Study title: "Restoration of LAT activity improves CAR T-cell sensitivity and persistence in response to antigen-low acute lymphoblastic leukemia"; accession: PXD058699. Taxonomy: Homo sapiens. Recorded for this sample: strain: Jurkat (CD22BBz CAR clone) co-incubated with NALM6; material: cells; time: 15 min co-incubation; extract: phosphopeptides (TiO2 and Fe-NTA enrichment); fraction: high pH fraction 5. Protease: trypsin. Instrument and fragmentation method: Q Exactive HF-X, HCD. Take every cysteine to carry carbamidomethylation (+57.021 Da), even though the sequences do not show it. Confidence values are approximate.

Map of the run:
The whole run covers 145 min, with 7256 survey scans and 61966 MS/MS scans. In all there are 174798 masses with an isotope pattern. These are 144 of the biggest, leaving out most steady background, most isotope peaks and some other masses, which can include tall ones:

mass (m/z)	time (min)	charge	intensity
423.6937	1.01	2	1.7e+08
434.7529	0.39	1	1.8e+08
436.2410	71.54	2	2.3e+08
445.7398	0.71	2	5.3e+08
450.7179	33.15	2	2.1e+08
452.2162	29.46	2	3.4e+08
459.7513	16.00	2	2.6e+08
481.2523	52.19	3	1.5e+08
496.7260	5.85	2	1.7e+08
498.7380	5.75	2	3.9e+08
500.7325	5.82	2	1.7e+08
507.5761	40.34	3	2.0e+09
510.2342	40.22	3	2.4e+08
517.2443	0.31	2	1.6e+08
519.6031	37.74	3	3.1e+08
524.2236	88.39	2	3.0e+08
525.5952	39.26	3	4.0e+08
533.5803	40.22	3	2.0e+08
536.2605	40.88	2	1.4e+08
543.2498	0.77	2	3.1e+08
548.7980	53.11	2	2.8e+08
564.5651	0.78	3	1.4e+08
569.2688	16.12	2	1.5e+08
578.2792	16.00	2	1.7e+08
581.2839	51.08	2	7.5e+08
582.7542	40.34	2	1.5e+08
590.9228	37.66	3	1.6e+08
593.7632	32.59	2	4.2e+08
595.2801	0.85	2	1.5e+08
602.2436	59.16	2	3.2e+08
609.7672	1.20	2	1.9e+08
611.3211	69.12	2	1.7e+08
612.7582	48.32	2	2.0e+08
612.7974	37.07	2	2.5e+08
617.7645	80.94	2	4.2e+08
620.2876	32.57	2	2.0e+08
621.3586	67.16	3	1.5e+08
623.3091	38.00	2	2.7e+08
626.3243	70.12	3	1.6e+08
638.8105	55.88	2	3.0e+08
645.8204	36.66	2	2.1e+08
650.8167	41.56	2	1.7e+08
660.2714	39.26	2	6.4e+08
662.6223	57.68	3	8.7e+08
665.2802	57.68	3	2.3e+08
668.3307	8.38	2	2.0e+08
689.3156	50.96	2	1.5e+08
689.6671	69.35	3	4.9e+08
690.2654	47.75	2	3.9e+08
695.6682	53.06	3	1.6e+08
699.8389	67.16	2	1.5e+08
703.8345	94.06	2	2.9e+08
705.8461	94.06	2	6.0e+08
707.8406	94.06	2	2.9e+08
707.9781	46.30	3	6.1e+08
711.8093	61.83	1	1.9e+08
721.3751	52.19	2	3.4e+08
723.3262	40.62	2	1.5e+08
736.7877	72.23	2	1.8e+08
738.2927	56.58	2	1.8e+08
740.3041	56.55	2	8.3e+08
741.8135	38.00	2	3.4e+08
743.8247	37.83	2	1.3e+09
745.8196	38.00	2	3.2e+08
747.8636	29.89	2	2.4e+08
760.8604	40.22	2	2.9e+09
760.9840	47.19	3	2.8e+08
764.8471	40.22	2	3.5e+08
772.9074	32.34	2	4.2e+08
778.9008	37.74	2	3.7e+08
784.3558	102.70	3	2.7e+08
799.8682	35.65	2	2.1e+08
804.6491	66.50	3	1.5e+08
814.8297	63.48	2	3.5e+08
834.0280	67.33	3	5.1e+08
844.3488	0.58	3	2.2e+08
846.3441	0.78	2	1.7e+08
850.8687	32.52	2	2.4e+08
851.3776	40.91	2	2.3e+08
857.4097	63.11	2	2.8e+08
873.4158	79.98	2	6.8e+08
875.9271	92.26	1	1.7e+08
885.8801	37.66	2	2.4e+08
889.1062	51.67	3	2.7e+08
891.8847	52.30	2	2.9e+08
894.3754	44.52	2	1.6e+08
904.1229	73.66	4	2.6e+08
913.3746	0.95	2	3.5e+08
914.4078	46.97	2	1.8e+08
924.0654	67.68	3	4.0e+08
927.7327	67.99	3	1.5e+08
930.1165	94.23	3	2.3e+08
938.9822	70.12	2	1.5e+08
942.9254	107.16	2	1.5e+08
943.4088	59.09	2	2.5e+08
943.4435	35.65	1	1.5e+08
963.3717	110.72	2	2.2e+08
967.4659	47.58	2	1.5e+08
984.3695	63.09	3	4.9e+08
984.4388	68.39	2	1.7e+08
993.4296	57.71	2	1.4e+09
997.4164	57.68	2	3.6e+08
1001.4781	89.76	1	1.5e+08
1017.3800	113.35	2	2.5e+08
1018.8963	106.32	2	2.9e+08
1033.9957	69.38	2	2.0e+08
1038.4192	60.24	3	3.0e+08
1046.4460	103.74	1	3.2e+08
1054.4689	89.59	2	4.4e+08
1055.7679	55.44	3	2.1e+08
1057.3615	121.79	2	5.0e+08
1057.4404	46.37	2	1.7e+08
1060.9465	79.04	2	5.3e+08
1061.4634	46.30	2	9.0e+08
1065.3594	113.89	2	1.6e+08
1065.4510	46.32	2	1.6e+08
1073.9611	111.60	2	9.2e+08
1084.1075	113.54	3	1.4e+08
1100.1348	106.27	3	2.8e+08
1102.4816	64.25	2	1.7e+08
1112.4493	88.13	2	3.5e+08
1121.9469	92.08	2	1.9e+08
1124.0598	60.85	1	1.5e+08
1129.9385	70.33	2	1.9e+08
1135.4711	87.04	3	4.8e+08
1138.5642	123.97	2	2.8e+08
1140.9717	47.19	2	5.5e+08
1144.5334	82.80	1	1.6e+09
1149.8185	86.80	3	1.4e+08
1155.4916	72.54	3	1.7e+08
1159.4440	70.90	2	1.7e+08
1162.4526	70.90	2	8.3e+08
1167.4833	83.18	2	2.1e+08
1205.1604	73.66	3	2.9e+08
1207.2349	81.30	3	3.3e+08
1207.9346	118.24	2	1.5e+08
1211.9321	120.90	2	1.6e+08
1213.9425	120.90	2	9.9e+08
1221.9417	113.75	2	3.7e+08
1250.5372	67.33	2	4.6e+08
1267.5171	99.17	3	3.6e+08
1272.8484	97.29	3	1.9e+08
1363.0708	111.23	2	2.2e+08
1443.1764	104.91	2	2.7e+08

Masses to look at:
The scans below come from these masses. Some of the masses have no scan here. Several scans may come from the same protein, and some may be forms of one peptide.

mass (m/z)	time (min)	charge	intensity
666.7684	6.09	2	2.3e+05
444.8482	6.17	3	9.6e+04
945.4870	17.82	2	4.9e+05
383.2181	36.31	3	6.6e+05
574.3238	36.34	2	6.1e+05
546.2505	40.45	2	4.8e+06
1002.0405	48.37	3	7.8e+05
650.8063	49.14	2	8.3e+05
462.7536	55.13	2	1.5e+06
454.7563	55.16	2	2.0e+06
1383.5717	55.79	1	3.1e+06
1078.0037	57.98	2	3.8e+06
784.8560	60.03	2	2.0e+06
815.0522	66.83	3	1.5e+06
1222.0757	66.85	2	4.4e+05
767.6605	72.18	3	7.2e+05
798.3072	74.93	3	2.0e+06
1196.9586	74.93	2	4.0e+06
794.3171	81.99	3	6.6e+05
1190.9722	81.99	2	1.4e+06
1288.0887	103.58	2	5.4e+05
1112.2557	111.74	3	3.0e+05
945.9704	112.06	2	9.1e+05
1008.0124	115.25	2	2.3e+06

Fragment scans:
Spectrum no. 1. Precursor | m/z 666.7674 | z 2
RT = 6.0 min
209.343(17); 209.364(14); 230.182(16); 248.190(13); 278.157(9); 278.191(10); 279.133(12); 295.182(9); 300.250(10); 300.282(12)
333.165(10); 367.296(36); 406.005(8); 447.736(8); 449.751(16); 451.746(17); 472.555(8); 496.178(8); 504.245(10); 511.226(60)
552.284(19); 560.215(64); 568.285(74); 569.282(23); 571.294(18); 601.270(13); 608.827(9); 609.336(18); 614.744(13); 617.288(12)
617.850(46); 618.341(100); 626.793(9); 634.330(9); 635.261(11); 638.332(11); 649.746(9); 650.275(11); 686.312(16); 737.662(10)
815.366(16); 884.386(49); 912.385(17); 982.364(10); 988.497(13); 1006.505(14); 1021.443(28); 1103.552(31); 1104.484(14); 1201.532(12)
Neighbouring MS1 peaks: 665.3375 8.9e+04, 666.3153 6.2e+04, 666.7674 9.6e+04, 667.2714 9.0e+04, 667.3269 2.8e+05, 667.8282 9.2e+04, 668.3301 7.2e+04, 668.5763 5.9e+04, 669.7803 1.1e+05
Potential peptides:
1. NVHS(ph)EDFENR(+6) | 99%
Fragment assignments: 295.182: y2 | 571.294: y4 | 815.366: y6 | 982.364: y7 | 560.215: y8++ | 278.157: y2-NH3 | 884.386: y7-H3PO4 | 1021.443: y8-H3PO4 | 511.226: y8-H3PO4++ | 333.165: b3-H2O

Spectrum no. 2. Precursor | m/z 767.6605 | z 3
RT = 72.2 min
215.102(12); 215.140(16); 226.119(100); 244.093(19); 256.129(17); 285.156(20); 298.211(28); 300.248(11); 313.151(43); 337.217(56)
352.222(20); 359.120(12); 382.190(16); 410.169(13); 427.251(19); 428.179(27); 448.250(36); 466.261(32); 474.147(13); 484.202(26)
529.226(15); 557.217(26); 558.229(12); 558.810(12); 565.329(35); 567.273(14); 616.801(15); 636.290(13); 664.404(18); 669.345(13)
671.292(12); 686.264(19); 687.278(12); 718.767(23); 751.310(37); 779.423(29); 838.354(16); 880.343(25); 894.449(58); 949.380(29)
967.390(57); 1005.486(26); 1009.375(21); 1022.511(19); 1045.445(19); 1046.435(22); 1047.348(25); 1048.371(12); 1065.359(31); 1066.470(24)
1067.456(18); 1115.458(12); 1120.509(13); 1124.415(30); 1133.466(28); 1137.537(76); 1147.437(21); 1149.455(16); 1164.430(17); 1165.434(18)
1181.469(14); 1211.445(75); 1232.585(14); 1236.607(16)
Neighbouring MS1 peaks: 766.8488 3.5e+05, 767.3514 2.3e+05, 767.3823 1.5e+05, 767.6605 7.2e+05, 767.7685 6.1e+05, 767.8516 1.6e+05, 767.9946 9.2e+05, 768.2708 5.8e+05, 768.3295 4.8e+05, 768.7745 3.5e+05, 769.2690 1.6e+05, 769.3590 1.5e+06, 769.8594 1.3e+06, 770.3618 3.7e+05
Potential peptides:
1. LMHNAS(ph)DSEVDQDDVVEWK(+4) | 95%
Fragment assignments: 337.217: y2 | 466.261: y3 | 565.329: y4 | 664.404: y5 | 779.423: y6 | 894.449: y7 | 1022.511: y8 | 1137.537: y9 | 1236.607: y10 | 382.190: b3 | 567.273: b5 | 1164.430: b10 | 448.250: y3-H2O | 1005.486: y8-NH3 | 1120.509: y9-NH3 | 636.290: b6-H3PO4 | 838.354: b8-H3PO4 | 967.390: b9-H3PO4 | 484.202: b9-H3PO4++ | 1066.470: b10-H3PO4 | 215.102: int. VD | 244.093: int. DQ | 359.120: int. DQD | 474.147: int. DQDD | 1165.434: b10 13C

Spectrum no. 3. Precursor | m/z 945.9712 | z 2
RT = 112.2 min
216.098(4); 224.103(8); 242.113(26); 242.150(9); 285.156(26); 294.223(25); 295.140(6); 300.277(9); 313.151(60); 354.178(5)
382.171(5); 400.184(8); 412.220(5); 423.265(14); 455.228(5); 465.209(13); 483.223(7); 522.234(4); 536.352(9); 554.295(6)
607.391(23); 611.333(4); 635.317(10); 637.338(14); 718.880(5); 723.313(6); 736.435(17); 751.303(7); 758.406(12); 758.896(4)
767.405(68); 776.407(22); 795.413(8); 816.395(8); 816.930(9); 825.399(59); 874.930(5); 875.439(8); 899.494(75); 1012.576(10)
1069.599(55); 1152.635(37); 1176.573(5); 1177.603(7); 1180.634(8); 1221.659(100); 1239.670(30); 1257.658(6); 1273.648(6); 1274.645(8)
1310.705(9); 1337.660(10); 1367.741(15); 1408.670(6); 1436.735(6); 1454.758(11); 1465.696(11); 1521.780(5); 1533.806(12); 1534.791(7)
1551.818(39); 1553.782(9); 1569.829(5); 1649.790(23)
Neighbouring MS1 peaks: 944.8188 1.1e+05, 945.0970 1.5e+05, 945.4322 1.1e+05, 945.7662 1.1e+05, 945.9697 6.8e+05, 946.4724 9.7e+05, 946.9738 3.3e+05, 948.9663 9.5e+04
Potential peptides:
1. AAVPSGAST(ph)GIYEALELR(+6) | 85%
2. AAVPSGAS(ph)TGIYEALELR(+6) | 15%
Localization is not certain.
Fragment assignments for the first candidate: 294.223: y2 | 423.265: y3 | 536.352: y4 | 607.391: y5 | 736.435: y6 | 899.494: y7 | 1012.576: y8 | 1069.599: y9 | 1337.660: y11 | 1408.670: y12 | 1465.696: y13 | 1649.790: y15 | 825.399: y15++ | 874.930: y16++ | 242.150: b3 | 554.295: b7 | 1152.635: y10-H3PO4 | 1239.670: y11-H3PO4 | 1310.705: y12-H3PO4 | 1367.741: y13-H3PO4 | 1454.758: y14-H3PO4 | 1551.818: y15-H3PO4 | 776.407: y15-H3PO4++ | 816.395: y15-H2O++ | 216.098: int. SGA | 224.103: int. PSG-H2O | 242.113: int. PSG | 313.151: int. PSGA | 400.184: int. PSGAS | 875.439: y16++ 13C

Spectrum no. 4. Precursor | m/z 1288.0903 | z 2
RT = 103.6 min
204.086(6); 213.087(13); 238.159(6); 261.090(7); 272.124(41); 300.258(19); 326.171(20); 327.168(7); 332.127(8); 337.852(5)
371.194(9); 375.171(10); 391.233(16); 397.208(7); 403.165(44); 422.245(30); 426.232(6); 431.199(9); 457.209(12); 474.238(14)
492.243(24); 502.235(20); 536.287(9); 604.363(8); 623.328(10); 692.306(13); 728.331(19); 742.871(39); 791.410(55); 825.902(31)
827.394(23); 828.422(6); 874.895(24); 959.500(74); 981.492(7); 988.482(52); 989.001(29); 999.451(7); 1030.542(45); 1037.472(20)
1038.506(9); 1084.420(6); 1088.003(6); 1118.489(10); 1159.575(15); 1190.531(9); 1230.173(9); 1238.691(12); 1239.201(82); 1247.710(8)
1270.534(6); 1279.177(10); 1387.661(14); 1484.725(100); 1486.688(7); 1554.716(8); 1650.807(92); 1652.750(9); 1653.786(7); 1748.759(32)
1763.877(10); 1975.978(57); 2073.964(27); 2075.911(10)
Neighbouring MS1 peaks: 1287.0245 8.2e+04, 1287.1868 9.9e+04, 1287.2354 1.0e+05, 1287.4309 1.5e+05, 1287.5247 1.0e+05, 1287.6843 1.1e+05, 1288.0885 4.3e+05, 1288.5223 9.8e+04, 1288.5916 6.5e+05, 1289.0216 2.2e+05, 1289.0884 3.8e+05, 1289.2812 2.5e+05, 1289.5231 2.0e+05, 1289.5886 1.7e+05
Potential peptides:
1. AAEMVPDLPS(ph)PPMEAPAPASNPSGR(+6) | 99%
Fragment assignments: 238.159: y2 | 422.245: y4 | 536.287: y5 | 623.328: y6 | 791.410: y8 | 959.500: y10 | 1030.542: y11 | 1159.575: y12 | 1387.661: y14 | 1484.725: y15 | 742.871: y15++ | 1748.759: y17 | 874.895: y17++ | 2073.964: y20 | 1037.472: y20++ | 272.124: b3 | 403.165: b4 | 502.235: b5 | 827.394: b8 | 1650.807: y17-H3PO4 | 825.902: y17-H3PO4++ | 1763.877: y18-H3PO4 | 1975.978: y20-H3PO4 | 988.482: y20-H3PO4++ | 375.171: a4 | 474.238: a5 | 213.087: int. PD | 261.090: int. EM | 326.171: int. PDL | 327.168: int. APAS | 332.127: int. AEM | 457.209: int. EMVP

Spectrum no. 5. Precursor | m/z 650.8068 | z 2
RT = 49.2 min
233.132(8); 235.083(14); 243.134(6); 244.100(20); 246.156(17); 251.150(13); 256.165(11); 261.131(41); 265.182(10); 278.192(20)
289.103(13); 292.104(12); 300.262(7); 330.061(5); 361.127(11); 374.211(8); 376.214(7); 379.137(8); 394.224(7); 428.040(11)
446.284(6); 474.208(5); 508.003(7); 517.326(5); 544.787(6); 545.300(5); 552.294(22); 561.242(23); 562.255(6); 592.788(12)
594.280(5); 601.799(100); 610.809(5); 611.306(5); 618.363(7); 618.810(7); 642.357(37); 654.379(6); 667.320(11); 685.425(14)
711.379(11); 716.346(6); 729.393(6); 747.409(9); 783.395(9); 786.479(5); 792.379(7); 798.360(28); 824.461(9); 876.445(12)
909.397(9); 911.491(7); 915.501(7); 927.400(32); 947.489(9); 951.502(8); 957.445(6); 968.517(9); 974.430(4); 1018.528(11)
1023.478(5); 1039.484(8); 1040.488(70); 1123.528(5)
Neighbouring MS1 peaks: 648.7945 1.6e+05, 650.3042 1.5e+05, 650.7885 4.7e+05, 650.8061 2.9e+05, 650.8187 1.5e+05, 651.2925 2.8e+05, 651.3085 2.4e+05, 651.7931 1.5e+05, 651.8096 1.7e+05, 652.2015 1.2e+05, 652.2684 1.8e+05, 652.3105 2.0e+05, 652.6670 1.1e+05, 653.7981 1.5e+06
Potential peptides:
1. LM(ox)IEMDGTENK(+4) | 99%
Fragment assignments: 265.182: y2 | 394.224: y3 | 552.294: y5 | 667.320: y6 | 798.360: y7 | 927.400: y8 | 1040.488: y9 | 374.211: b3 | 376.214: y3-H2O | 909.397: y8-H2O | 1123.528: y10-CH4SO | 233.132: a2 | 618.810: precursor-CH4SO++

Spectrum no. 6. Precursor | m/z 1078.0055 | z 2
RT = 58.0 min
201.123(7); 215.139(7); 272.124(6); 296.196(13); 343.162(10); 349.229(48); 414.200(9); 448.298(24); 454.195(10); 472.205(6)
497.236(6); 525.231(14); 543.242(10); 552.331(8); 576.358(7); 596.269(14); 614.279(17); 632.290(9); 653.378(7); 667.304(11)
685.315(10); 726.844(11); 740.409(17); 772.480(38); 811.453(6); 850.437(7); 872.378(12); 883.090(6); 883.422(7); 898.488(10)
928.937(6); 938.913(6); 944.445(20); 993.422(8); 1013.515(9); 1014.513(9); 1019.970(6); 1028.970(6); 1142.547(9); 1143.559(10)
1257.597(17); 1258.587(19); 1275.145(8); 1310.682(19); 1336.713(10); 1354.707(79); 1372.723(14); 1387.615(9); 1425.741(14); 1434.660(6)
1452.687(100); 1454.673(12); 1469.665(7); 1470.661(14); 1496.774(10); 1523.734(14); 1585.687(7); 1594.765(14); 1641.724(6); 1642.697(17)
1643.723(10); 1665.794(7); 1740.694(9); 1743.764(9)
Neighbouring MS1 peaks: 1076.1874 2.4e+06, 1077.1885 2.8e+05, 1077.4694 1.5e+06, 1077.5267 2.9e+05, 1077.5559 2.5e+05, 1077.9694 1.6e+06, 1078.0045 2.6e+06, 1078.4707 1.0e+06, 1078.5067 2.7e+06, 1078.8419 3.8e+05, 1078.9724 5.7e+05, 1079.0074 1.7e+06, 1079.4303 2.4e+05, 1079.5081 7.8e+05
Potential peptides:
1. EASTTAAAPGEETS(ph)PVQVPAR(+6) | 80%
2. EASTTAAAPGEET(ph)SPVQVPAR(+6) | 10%
Localization is not certain.
Fragment assignments for the first candidate: 349.229: y3 | 448.298: y4 | 576.358: y5 | 772.480: y7 | 1452.687: y13 | 726.844: y13++ | 1523.734: y14 | 1594.765: y15 | 1665.794: y16 | 632.290: b7 | 1354.707: y13-H3PO4 | 1434.660: y13-H2O | 1425.741: y14-H3PO4 | 1496.774: y15-H3PO4 | 472.205: b5-H2O | 543.242: b6-H2O | 614.279: b7-H2O | 685.315: b8-H2O

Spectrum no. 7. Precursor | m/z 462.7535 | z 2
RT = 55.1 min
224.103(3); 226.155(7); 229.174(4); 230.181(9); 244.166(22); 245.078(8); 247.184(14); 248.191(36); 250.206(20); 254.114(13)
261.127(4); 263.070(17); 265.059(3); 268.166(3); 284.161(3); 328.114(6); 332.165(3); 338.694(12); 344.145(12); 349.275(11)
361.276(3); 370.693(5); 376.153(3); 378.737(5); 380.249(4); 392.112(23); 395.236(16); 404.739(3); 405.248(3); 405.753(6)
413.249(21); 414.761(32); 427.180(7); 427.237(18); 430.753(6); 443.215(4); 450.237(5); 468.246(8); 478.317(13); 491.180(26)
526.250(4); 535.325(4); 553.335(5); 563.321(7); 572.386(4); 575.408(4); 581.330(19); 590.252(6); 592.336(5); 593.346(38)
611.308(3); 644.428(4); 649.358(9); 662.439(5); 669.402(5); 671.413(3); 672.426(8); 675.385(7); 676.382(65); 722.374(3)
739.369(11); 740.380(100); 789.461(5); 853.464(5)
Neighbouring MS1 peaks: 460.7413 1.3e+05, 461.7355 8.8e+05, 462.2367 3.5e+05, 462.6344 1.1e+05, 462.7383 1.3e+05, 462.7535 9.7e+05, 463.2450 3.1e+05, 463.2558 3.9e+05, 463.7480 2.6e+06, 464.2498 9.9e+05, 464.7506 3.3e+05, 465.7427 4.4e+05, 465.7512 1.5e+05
Potential peptides:
1. ALM(ox)DEVVK(+4) | 99%
Fragment assignments: 250.206: y2 | 349.275: y3 | 478.317: y4 | 593.346: y5 | 740.380: y6 | 370.693: y6++ | 853.464: y7 | 427.237: y7++ | 332.165: b3 | 676.382: y6-CH4SO | 722.374: y6-H2O | 338.694: y6-CH4SO++ | 789.461: y7-CH4SO | 395.236: y7-CH4SO++ | 268.166: b3-CH4SO | 611.308: b6-CH4SO | 430.753: precursor-CH4SO++ | 344.145: int. DEV | 376.153: int. LM(ox)D | 392.112: int. M(ox)DE | 443.215: int. DEVV | 491.180: int. M(ox)DEV

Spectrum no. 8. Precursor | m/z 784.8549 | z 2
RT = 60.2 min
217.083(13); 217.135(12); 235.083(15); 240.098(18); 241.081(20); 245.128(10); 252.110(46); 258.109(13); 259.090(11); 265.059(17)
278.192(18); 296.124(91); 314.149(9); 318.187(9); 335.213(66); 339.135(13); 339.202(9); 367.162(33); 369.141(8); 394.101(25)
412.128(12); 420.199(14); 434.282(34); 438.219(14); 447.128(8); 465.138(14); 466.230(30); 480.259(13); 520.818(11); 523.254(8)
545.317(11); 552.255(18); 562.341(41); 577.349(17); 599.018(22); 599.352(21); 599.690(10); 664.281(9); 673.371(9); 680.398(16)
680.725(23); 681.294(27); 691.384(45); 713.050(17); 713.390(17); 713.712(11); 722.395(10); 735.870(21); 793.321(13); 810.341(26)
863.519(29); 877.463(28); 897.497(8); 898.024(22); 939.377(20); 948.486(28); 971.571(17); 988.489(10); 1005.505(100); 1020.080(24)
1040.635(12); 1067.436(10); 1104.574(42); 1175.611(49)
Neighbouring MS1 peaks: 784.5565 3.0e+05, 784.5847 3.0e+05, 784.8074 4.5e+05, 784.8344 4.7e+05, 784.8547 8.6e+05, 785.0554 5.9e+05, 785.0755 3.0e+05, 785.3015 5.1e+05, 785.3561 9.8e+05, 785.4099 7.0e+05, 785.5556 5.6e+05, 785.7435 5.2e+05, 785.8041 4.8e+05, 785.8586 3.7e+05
Potential peptides:
1. S(ph)PEAVGPELEAEEK(+4) | 99%
Fragment assignments: 480.259: y4 | 722.395: y6 | 948.486: y8 | 1005.505: y9 | 1104.574: y10 | 1175.611: y11 | 265.059: b2 | 394.101: b3 | 465.138: b4 | 988.489: y9-NH3 | 296.124: b3-H3PO4 | 367.162: b4-H3PO4 | 447.128: b4-H2O | 466.230: b5-H3PO4 | 523.254: b6-H3PO4 | 735.870: precursor-H3PO4++

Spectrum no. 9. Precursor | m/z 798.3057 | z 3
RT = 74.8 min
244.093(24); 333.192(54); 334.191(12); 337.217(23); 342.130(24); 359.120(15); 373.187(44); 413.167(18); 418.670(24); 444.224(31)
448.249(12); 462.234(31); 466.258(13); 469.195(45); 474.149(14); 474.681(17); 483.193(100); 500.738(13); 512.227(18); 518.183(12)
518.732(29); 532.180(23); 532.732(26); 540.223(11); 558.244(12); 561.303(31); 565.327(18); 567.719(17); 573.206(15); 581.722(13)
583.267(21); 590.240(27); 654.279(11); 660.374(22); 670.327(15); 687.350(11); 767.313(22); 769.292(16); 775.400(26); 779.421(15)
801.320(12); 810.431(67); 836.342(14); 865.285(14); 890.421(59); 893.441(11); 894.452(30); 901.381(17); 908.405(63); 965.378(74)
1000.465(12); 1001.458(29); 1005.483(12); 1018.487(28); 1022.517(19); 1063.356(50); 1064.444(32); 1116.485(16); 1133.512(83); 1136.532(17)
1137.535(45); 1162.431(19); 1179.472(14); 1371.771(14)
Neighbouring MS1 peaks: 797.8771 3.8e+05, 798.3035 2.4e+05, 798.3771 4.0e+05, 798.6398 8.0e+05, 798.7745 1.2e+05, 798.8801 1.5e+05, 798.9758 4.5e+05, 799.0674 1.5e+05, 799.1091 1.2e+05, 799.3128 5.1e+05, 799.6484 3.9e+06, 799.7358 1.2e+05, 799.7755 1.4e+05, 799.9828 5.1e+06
Potential peptides:
1. LM(ox)HNAS(ph)DS(ph)EVDQDDVVEWK | 99%
Fragment assignments: 333.192: y2 | 462.234: y3 | 561.303: y4 | 660.374: y5 | 775.400: y6 | 890.421: y7 | 1018.487: y8 | 1133.512: y9 | 512.227: b4 | 583.267: b5 | 865.285: b7 | 444.224: y3-H2O | 1000.465: y8-H2O | 1001.458: y8-NH3 | 500.738: y8-H2O++ | 1116.485: y9-NH3 | 767.313: b7-H3PO4 | 1063.356: b9-H3PO4 | 532.180: b9-H3PO4++ | 1162.431: b10-H3PO4 | 581.722: b10-H3PO4++ | 359.120: int. DQD | 474.149: int. DQDD

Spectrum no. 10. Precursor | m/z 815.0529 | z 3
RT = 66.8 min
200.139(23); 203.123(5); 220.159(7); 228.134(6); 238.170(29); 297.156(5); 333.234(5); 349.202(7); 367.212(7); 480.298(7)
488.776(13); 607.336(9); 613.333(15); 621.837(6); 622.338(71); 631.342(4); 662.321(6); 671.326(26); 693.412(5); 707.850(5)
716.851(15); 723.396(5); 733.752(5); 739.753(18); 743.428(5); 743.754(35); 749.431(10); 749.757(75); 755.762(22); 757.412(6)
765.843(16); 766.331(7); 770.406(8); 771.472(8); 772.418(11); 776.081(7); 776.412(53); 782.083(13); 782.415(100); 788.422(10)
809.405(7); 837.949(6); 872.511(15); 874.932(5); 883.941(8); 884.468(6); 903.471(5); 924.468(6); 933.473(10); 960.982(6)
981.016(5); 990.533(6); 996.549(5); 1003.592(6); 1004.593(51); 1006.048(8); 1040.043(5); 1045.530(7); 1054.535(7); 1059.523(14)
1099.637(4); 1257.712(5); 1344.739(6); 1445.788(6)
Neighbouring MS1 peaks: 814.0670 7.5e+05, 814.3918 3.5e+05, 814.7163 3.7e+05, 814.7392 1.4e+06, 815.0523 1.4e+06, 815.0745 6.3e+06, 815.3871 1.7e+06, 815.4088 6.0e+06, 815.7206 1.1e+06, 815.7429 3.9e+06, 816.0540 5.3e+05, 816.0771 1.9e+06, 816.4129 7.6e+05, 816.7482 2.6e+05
Potential peptides:
1. NIS(ph)QDMTQTSGTNLTSEELR(+6)K(+4) | 90%
Fragment assignments: 872.511: y7 | 1099.637: y9 | 1257.712: y11 | 1344.739: y12 | 1445.788: y13 | 723.396: y13++ | 837.949: y15++ | 903.471: y16++ | 960.982: y17++ | 228.134: b2 | 1059.523: y19-H3PO4++ | 297.156: b3-H3PO4 | 200.139: a2

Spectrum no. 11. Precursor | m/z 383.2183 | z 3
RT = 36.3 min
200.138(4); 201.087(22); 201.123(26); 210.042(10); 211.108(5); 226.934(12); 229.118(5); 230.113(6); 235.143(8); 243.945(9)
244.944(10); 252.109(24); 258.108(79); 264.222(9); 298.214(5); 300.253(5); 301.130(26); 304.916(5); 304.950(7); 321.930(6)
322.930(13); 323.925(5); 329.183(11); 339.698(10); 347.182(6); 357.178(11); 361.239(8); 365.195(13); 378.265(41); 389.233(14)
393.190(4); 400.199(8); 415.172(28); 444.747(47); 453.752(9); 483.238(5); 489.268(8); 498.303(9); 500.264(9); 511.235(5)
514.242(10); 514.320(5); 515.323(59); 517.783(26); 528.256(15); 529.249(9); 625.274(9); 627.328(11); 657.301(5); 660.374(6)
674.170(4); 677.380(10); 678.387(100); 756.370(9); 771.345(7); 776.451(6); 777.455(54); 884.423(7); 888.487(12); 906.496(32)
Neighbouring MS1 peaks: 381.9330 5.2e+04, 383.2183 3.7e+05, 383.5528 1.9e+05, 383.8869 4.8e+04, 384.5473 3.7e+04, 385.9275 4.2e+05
Potential peptides:
1. IGAEVYHNLK(+4) | 99%
Fragment assignments: 264.222: y2 | 378.265: y3 | 515.323: y4 | 678.387: y5 | 339.698: y5++ | 777.455: y6 | 389.233: y6++ | 906.496: y7 | 453.752: y7++ | 489.268: y8++ | 517.783: y9++ | 884.423: b8 | 361.239: y3-NH3 | 498.303: y4-NH3 | 888.487: y7-H2O | 444.747: y7-H2O++ | 201.087: int. AE | 201.123: int. EV-CO | 211.108: int. EV-H2O | 229.118: int. EV | 252.109: int. HN | 258.108: int. GAE | 301.130: int. YH | 357.178: int. GAEV | 365.195: int. HNL | 400.199: int. VYH | 415.172: int. YHN | 514.242: int. VYHN | 528.256: int. YHNL

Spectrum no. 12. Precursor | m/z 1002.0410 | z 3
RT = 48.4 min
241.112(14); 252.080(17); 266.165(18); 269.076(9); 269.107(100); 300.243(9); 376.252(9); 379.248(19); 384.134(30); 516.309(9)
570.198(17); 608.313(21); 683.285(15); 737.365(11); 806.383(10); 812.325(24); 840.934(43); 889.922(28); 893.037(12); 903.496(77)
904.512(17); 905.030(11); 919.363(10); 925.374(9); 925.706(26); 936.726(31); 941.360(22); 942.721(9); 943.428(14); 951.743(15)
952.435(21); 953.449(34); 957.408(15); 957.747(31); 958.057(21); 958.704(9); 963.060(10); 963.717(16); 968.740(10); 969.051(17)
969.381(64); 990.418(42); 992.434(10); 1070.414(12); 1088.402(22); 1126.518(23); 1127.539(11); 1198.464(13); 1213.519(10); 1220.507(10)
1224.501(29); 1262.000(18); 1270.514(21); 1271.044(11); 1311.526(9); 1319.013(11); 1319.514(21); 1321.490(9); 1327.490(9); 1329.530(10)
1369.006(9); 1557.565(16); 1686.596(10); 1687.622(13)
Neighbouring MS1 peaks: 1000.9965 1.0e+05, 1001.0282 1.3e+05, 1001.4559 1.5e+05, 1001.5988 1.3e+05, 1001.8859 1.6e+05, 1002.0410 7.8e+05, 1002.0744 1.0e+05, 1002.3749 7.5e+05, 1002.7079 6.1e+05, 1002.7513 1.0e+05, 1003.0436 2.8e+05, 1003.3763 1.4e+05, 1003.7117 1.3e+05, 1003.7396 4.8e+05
Potential peptides:
1. MHDGELEEQEEDDEK(+4)S(ph)DS(ph)EGGDLDK(+4) | 99%
Fragment assignments: 266.165: y2 | 379.248: y3 | 608.313: y6 | 737.365: y7 | 269.107: b2 | 384.134: b3 | 570.198: b5 | 683.285: b6 | 812.325: b7 | 941.360: b8 | 1198.464: b10 | 1327.490: b11 | 1557.565: b13 | 1686.596: b14 | 806.383: y8-H3PO4 | 1088.402: y10-H3PO4 | 919.363: y16-H3PO4++ | 1262.000: y22-H3PO4++ | 1319.514: y23-H3PO4++ | 241.112: a2 | 969.381: precursor-H3PO4+++

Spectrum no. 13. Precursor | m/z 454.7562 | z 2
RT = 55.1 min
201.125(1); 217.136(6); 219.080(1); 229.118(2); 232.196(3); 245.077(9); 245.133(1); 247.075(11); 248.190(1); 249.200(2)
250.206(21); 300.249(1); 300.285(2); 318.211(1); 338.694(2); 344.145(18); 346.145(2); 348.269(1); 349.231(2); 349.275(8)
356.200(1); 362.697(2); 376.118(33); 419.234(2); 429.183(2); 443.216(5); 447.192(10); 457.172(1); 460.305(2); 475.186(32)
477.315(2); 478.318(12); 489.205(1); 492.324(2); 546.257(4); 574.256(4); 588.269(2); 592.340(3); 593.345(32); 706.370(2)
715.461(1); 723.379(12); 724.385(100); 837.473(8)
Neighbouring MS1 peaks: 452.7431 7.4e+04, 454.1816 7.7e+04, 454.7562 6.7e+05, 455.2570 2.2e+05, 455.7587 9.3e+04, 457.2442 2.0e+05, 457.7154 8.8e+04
Against scan 7, the neutral mass is about 15.99 Da lighter. Recurring here: that scan's y2, y3, y4 and y5. Moved by the same mass, divided by the ion's charge: that scan's y6 to 724.385, y6++ to 362.697, y7 to 837.473, y7++ to 419.234.
Potential peptides:
1. ALMDEVVK(+4) | 99%
Fragment assignments: 250.206: y2 | 349.275: y3 | 478.318: y4 | 593.345: y5 | 724.385: y6 | 362.697: y6++ | 837.473: y7 | 419.234: y7++ | 232.196: y2-H2O | 460.305: y4-H2O | 706.370: y6-H2O | 201.125: int. EV-CO | 217.136: int. LM-CO | 219.080: int. MD-CO | 229.118: int. EV | 245.077: int. DE | 245.133: int. LM | 247.075: int. MD | 344.145: int. DEV | 376.118: int. MDE | 443.216: int. DEVV | 475.186: int. MDEV | 489.205: int. LMDE

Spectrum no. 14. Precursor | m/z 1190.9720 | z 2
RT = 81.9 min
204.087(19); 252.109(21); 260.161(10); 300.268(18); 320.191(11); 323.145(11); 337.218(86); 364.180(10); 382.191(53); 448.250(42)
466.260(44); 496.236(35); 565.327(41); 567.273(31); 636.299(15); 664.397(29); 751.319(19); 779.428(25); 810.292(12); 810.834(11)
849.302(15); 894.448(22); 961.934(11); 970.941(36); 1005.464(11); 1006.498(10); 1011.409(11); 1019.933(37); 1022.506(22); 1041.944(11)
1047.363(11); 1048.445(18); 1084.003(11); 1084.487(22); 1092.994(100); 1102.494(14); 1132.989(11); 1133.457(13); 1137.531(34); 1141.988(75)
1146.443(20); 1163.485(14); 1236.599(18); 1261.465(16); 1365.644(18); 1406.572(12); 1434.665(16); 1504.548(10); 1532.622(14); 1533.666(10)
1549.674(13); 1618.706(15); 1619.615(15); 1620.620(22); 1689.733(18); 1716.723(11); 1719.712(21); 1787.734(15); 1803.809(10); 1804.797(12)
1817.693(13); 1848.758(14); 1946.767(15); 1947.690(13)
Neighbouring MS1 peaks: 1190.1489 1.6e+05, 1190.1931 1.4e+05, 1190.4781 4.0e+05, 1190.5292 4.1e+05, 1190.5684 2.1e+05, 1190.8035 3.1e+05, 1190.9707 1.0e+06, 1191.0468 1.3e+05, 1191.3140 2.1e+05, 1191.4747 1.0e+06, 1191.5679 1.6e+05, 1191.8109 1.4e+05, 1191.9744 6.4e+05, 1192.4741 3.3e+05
Compared with scan 2, this peptide measures about 79.97 Da heavier. The peaks in common include scan 2's y3, y4, y5, y6, y7, y8, y9 and y10.
Potential peptides:
1. LMHNAS(ph)DS(ph)EVDQDDVVEWK(+4) | 99%
Fragment assignments: 337.218: y2 | 466.260: y3 | 565.327: y4 | 664.397: y5 | 779.428: y6 | 894.448: y7 | 1022.506: y8 | 1137.531: y9 | 1236.599: y10 | 1365.644: y11 | 1532.622: y12 | 382.191: b3 | 496.236: b4 | 567.273: b5 | 849.302: b7 | 320.191: y2-NH3 | 448.250: y3-H2O | 1005.464: y8-NH3 | 1434.665: y12-H3PO4 | 1549.674: y13-H3PO4 | 1716.723: y14-H3PO4 | 1787.734: y15-H3PO4 | 1019.933: y17-H3PO4++ | 364.180: b3-H2O | 636.299: b6-H3PO4 | 751.319: b7-H3PO4 | 1047.363: b9-H3PO4 | 1146.443: b10-H3PO4 | 1261.465: b11-H3PO4 | 1504.548: b13-H3PO4 | 810.292: b14-H3PO4++ | 1817.693: b16-H3PO4 | 1946.767: b17-H3PO4 | 1141.988: precursor-H3PO4++ | 252.109: int. HN | 323.145: int. HNA

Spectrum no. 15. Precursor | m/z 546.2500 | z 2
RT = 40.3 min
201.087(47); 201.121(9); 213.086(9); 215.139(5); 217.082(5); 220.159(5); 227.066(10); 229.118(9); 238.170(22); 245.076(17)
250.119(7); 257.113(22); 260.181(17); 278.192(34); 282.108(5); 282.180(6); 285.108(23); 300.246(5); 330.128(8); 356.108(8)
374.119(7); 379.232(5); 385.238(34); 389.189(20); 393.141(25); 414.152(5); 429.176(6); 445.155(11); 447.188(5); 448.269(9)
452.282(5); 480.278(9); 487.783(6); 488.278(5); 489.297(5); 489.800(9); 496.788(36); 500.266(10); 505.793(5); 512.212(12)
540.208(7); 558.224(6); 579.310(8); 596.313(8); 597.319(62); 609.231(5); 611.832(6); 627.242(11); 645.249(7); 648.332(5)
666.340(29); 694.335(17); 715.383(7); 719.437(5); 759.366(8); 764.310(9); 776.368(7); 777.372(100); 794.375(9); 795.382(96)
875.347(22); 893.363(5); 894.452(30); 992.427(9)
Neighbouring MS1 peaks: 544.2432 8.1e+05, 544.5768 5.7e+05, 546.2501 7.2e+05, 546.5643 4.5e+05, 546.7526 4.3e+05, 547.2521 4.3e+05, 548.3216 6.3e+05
Potential peptides:
1. VVES(ph)PDFSK(+4) | 99%
Fragment assignments: 238.170: y2 | 385.238: y3 | 500.266: y4 | 597.319: y5 | 764.310: y6 | 893.363: y7 | 447.188: y7++ | 992.427: y8 | 220.159: y2-H2O | 579.310: y5-H2O | 666.340: y6-H3PO4 | 795.382: y7-H3PO4 | 875.347: y7-H2O | 894.452: y8-H3PO4

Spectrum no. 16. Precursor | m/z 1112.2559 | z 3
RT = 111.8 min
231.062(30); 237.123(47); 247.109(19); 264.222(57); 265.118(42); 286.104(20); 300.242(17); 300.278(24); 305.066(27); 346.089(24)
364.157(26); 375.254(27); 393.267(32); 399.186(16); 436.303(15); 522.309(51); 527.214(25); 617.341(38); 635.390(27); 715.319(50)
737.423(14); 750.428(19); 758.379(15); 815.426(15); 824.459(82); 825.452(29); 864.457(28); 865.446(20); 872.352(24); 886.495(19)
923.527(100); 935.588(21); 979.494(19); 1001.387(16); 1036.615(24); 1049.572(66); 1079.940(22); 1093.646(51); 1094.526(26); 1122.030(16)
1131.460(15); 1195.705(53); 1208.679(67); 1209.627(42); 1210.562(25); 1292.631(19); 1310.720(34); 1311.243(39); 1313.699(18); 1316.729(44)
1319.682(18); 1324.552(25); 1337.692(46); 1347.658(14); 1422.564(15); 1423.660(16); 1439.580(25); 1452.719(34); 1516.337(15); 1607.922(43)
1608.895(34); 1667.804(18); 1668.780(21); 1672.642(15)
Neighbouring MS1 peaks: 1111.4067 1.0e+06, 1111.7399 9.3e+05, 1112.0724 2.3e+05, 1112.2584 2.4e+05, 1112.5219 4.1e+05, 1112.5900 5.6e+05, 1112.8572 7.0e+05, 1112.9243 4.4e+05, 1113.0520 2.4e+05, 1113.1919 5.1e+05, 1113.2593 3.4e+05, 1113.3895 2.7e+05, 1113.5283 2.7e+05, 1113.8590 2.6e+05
Potential peptides:
1. HS(ph)PTLVPTATK(+4)PDAVQPDSLPYPQYLAVIK(+4) | 75%
2. HSPT(ph)LVPTATK(+4)PDAVQPDSLPYPQYLAVIK(+4) | 10%
Localization is not certain.
Fragment assignments for the first candidate: 264.222: y2 | 935.588: y8 | 1195.705: y10 | 1310.720: y24++ | 305.066: b2 | 715.319: b6 | 617.341: b6-H3PO4

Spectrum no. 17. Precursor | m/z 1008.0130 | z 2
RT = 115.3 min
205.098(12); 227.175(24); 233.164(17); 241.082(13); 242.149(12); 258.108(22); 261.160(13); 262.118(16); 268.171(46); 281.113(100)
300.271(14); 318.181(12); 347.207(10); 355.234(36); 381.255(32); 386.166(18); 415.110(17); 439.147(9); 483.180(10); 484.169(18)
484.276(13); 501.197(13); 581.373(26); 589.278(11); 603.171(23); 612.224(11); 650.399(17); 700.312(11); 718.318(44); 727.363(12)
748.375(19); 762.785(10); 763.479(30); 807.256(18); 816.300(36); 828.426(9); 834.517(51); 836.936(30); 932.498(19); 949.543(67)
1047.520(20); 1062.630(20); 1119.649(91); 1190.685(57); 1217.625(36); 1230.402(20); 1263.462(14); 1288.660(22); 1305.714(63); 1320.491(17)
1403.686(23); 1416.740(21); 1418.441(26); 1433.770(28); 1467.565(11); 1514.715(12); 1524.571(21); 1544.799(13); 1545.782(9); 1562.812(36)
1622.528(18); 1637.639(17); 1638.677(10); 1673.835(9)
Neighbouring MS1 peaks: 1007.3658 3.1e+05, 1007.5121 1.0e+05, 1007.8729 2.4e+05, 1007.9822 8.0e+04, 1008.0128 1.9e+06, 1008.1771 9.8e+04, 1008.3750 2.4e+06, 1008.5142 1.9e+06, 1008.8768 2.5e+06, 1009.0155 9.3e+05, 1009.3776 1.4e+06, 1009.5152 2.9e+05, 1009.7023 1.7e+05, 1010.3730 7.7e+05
Potential peptides:
1. IIQEQDAGLDALS(ph)SIISR(+6) | 95%
Fragment assignments: 268.171: y2 | 381.255: y3 | 581.373: y5 | 748.375: y6 | 932.498: y8 | 1047.520: y9 | 1217.625: y11 | 1288.660: y12 | 1403.686: y13 | 227.175: b2 | 355.234: b3 | 484.276: b4 | 727.363: b6 | 650.399: y6-H3PO4 | 763.479: y7-H3PO4 | 834.517: y8-H3PO4 | 949.543: y9-H3PO4 | 1062.630: y10-H3PO4 | 1119.649: y11-H3PO4 | 1190.685: y12-H3PO4 | 1305.714: y13-H3PO4 | 1433.770: y14-H3PO4 | 1514.715: y14-NH3 | 1562.812: y15-H3PO4 | 242.149: int. IQ | 258.108: int. QE | 386.166: int. QEQ | 501.197: int. QEQD

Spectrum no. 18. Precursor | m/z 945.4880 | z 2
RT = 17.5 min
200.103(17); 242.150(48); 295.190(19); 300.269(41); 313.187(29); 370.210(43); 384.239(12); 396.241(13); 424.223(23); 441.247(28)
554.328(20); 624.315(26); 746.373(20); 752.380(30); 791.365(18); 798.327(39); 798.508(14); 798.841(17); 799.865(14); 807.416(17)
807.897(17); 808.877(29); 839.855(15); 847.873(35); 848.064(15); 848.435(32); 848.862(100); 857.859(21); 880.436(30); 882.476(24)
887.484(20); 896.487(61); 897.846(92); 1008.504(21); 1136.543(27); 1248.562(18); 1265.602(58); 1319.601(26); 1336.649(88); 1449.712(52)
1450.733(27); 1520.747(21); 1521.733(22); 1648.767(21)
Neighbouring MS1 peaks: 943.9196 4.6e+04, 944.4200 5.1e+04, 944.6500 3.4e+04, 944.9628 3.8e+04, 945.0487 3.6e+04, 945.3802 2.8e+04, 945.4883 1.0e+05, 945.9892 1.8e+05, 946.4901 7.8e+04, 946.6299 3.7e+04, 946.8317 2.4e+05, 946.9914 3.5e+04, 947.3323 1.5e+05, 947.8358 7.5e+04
Potential peptides:
1. LQQALAEQQQQNNTSGK(+4) | 99%
Fragment assignments: 295.190: y3 | 396.241: y4 | 624.315: y6 | 752.380: y7 | 880.436: y8 | 1008.504: y9 | 1136.543: y10 | 1265.602: y11 | 1336.649: y12 | 1449.712: y13 | 1520.747: y14 | 242.150: b2 | 370.210: b3 | 441.247: b4 | 554.328: b5 | 882.476: b8 | 1248.562: y11-NH3 | 1319.601: y12-NH3 | 424.223: b4-NH3 | 200.103: int. QA | 313.187: int. QAL

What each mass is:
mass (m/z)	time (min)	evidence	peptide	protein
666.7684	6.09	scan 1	NVHS(ph)EDFENR(+6)	ADNP
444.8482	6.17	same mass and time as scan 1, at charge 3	NVHS(ph)EDFENR(+6)	ADNP
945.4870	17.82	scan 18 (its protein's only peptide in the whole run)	LQQALAEQQQQNNTSGK(+4)	MED31 (rests on one peptide)
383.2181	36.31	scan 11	IGAEVYHNLK(+4)	ENO1
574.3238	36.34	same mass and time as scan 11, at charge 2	IGAEVYHNLK(+4)	ENO1
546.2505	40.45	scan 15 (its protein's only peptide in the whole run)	VVES(ph)PDFSK(+4)	SEC23IP (rests on one peptide)
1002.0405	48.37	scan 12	MHDGELEEQEEDDEK(+4)S(ph)DS(ph)EGGDLDK(+4)	MDN1
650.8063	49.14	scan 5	LM(ox)IEMDGTENK(+4)	ENO1
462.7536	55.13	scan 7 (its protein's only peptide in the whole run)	ALM(ox)DEVVK(+4)	PGK1 (rests on one peptide)
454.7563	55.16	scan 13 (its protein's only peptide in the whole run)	ALMDEVVK(+4)	PGK1 (rests on one peptide)
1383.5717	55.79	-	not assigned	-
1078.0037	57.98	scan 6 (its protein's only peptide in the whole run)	EASTTAAAPGEETS(ph)PVQVPAR(+6) (site uncertain)	SNAPC4 (rests on one peptide)
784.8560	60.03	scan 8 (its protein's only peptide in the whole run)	S(ph)PEAVGPELEAEEK(+4)	PWWP2A (rests on one peptide)
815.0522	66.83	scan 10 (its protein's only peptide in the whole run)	NIS(ph)QDMTQTSGTNLTSEELR(+6)K(+4)	ATXN3 (rests on one peptide)
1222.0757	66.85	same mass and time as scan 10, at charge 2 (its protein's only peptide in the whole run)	NIS(ph)QDMTQTSGTNLTSEELR(+6)K(+4)	ATXN3 (rests on one peptide)
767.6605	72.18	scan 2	LMHNAS(ph)DSEVDQDDVVEWK(+4)	ADNP
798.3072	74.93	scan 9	LM(ox)HNAS(ph)DS(ph)EVDQDDVVEWK	ADNP
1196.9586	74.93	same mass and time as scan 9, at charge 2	LM(ox)HNAS(ph)DS(ph)EVDQDDVVEWK	ADNP
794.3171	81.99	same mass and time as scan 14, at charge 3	LMHNAS(ph)DS(ph)EVDQDDVVEWK(+4)	ADNP
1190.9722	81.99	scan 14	LMHNAS(ph)DS(ph)EVDQDDVVEWK(+4)	ADNP
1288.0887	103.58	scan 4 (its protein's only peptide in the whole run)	AAEMVPDLPS(ph)PPMEAPAPASNPSGR(+6)	TOM1L2 (rests on one peptide)
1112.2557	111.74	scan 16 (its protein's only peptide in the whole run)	HS(ph)PTLVPTATK(+4)PDAVQPDSLPYPQYLAVIK(+4) (site uncertain)	MED29 (rests on one peptide)
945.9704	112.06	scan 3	AAVPSGAST(ph)GIYEALELR(+6) (site uncertain)	ENO1 (or a close relative)
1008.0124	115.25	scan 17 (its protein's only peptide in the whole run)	IIQEQDAGLDALS(ph)SIISR(+6)	STX8 (rests on one peptide)

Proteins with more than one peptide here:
- Scans 1, 2, 9 and 14: 2 peptides of Activity-dependent neuroprotector homeobox protein (ADNP, Q9H2P0). These scans cover residues 95-104 and 948-966 of its 1102 residues.
- Scans 3, 5 and 11: 3 peptides of Alpha-enolase (ENO1, P06733). These scans cover residues 33-50, 93-103 and 184-193 of its 434 residues. 1 of the peptides could also come from a close relative.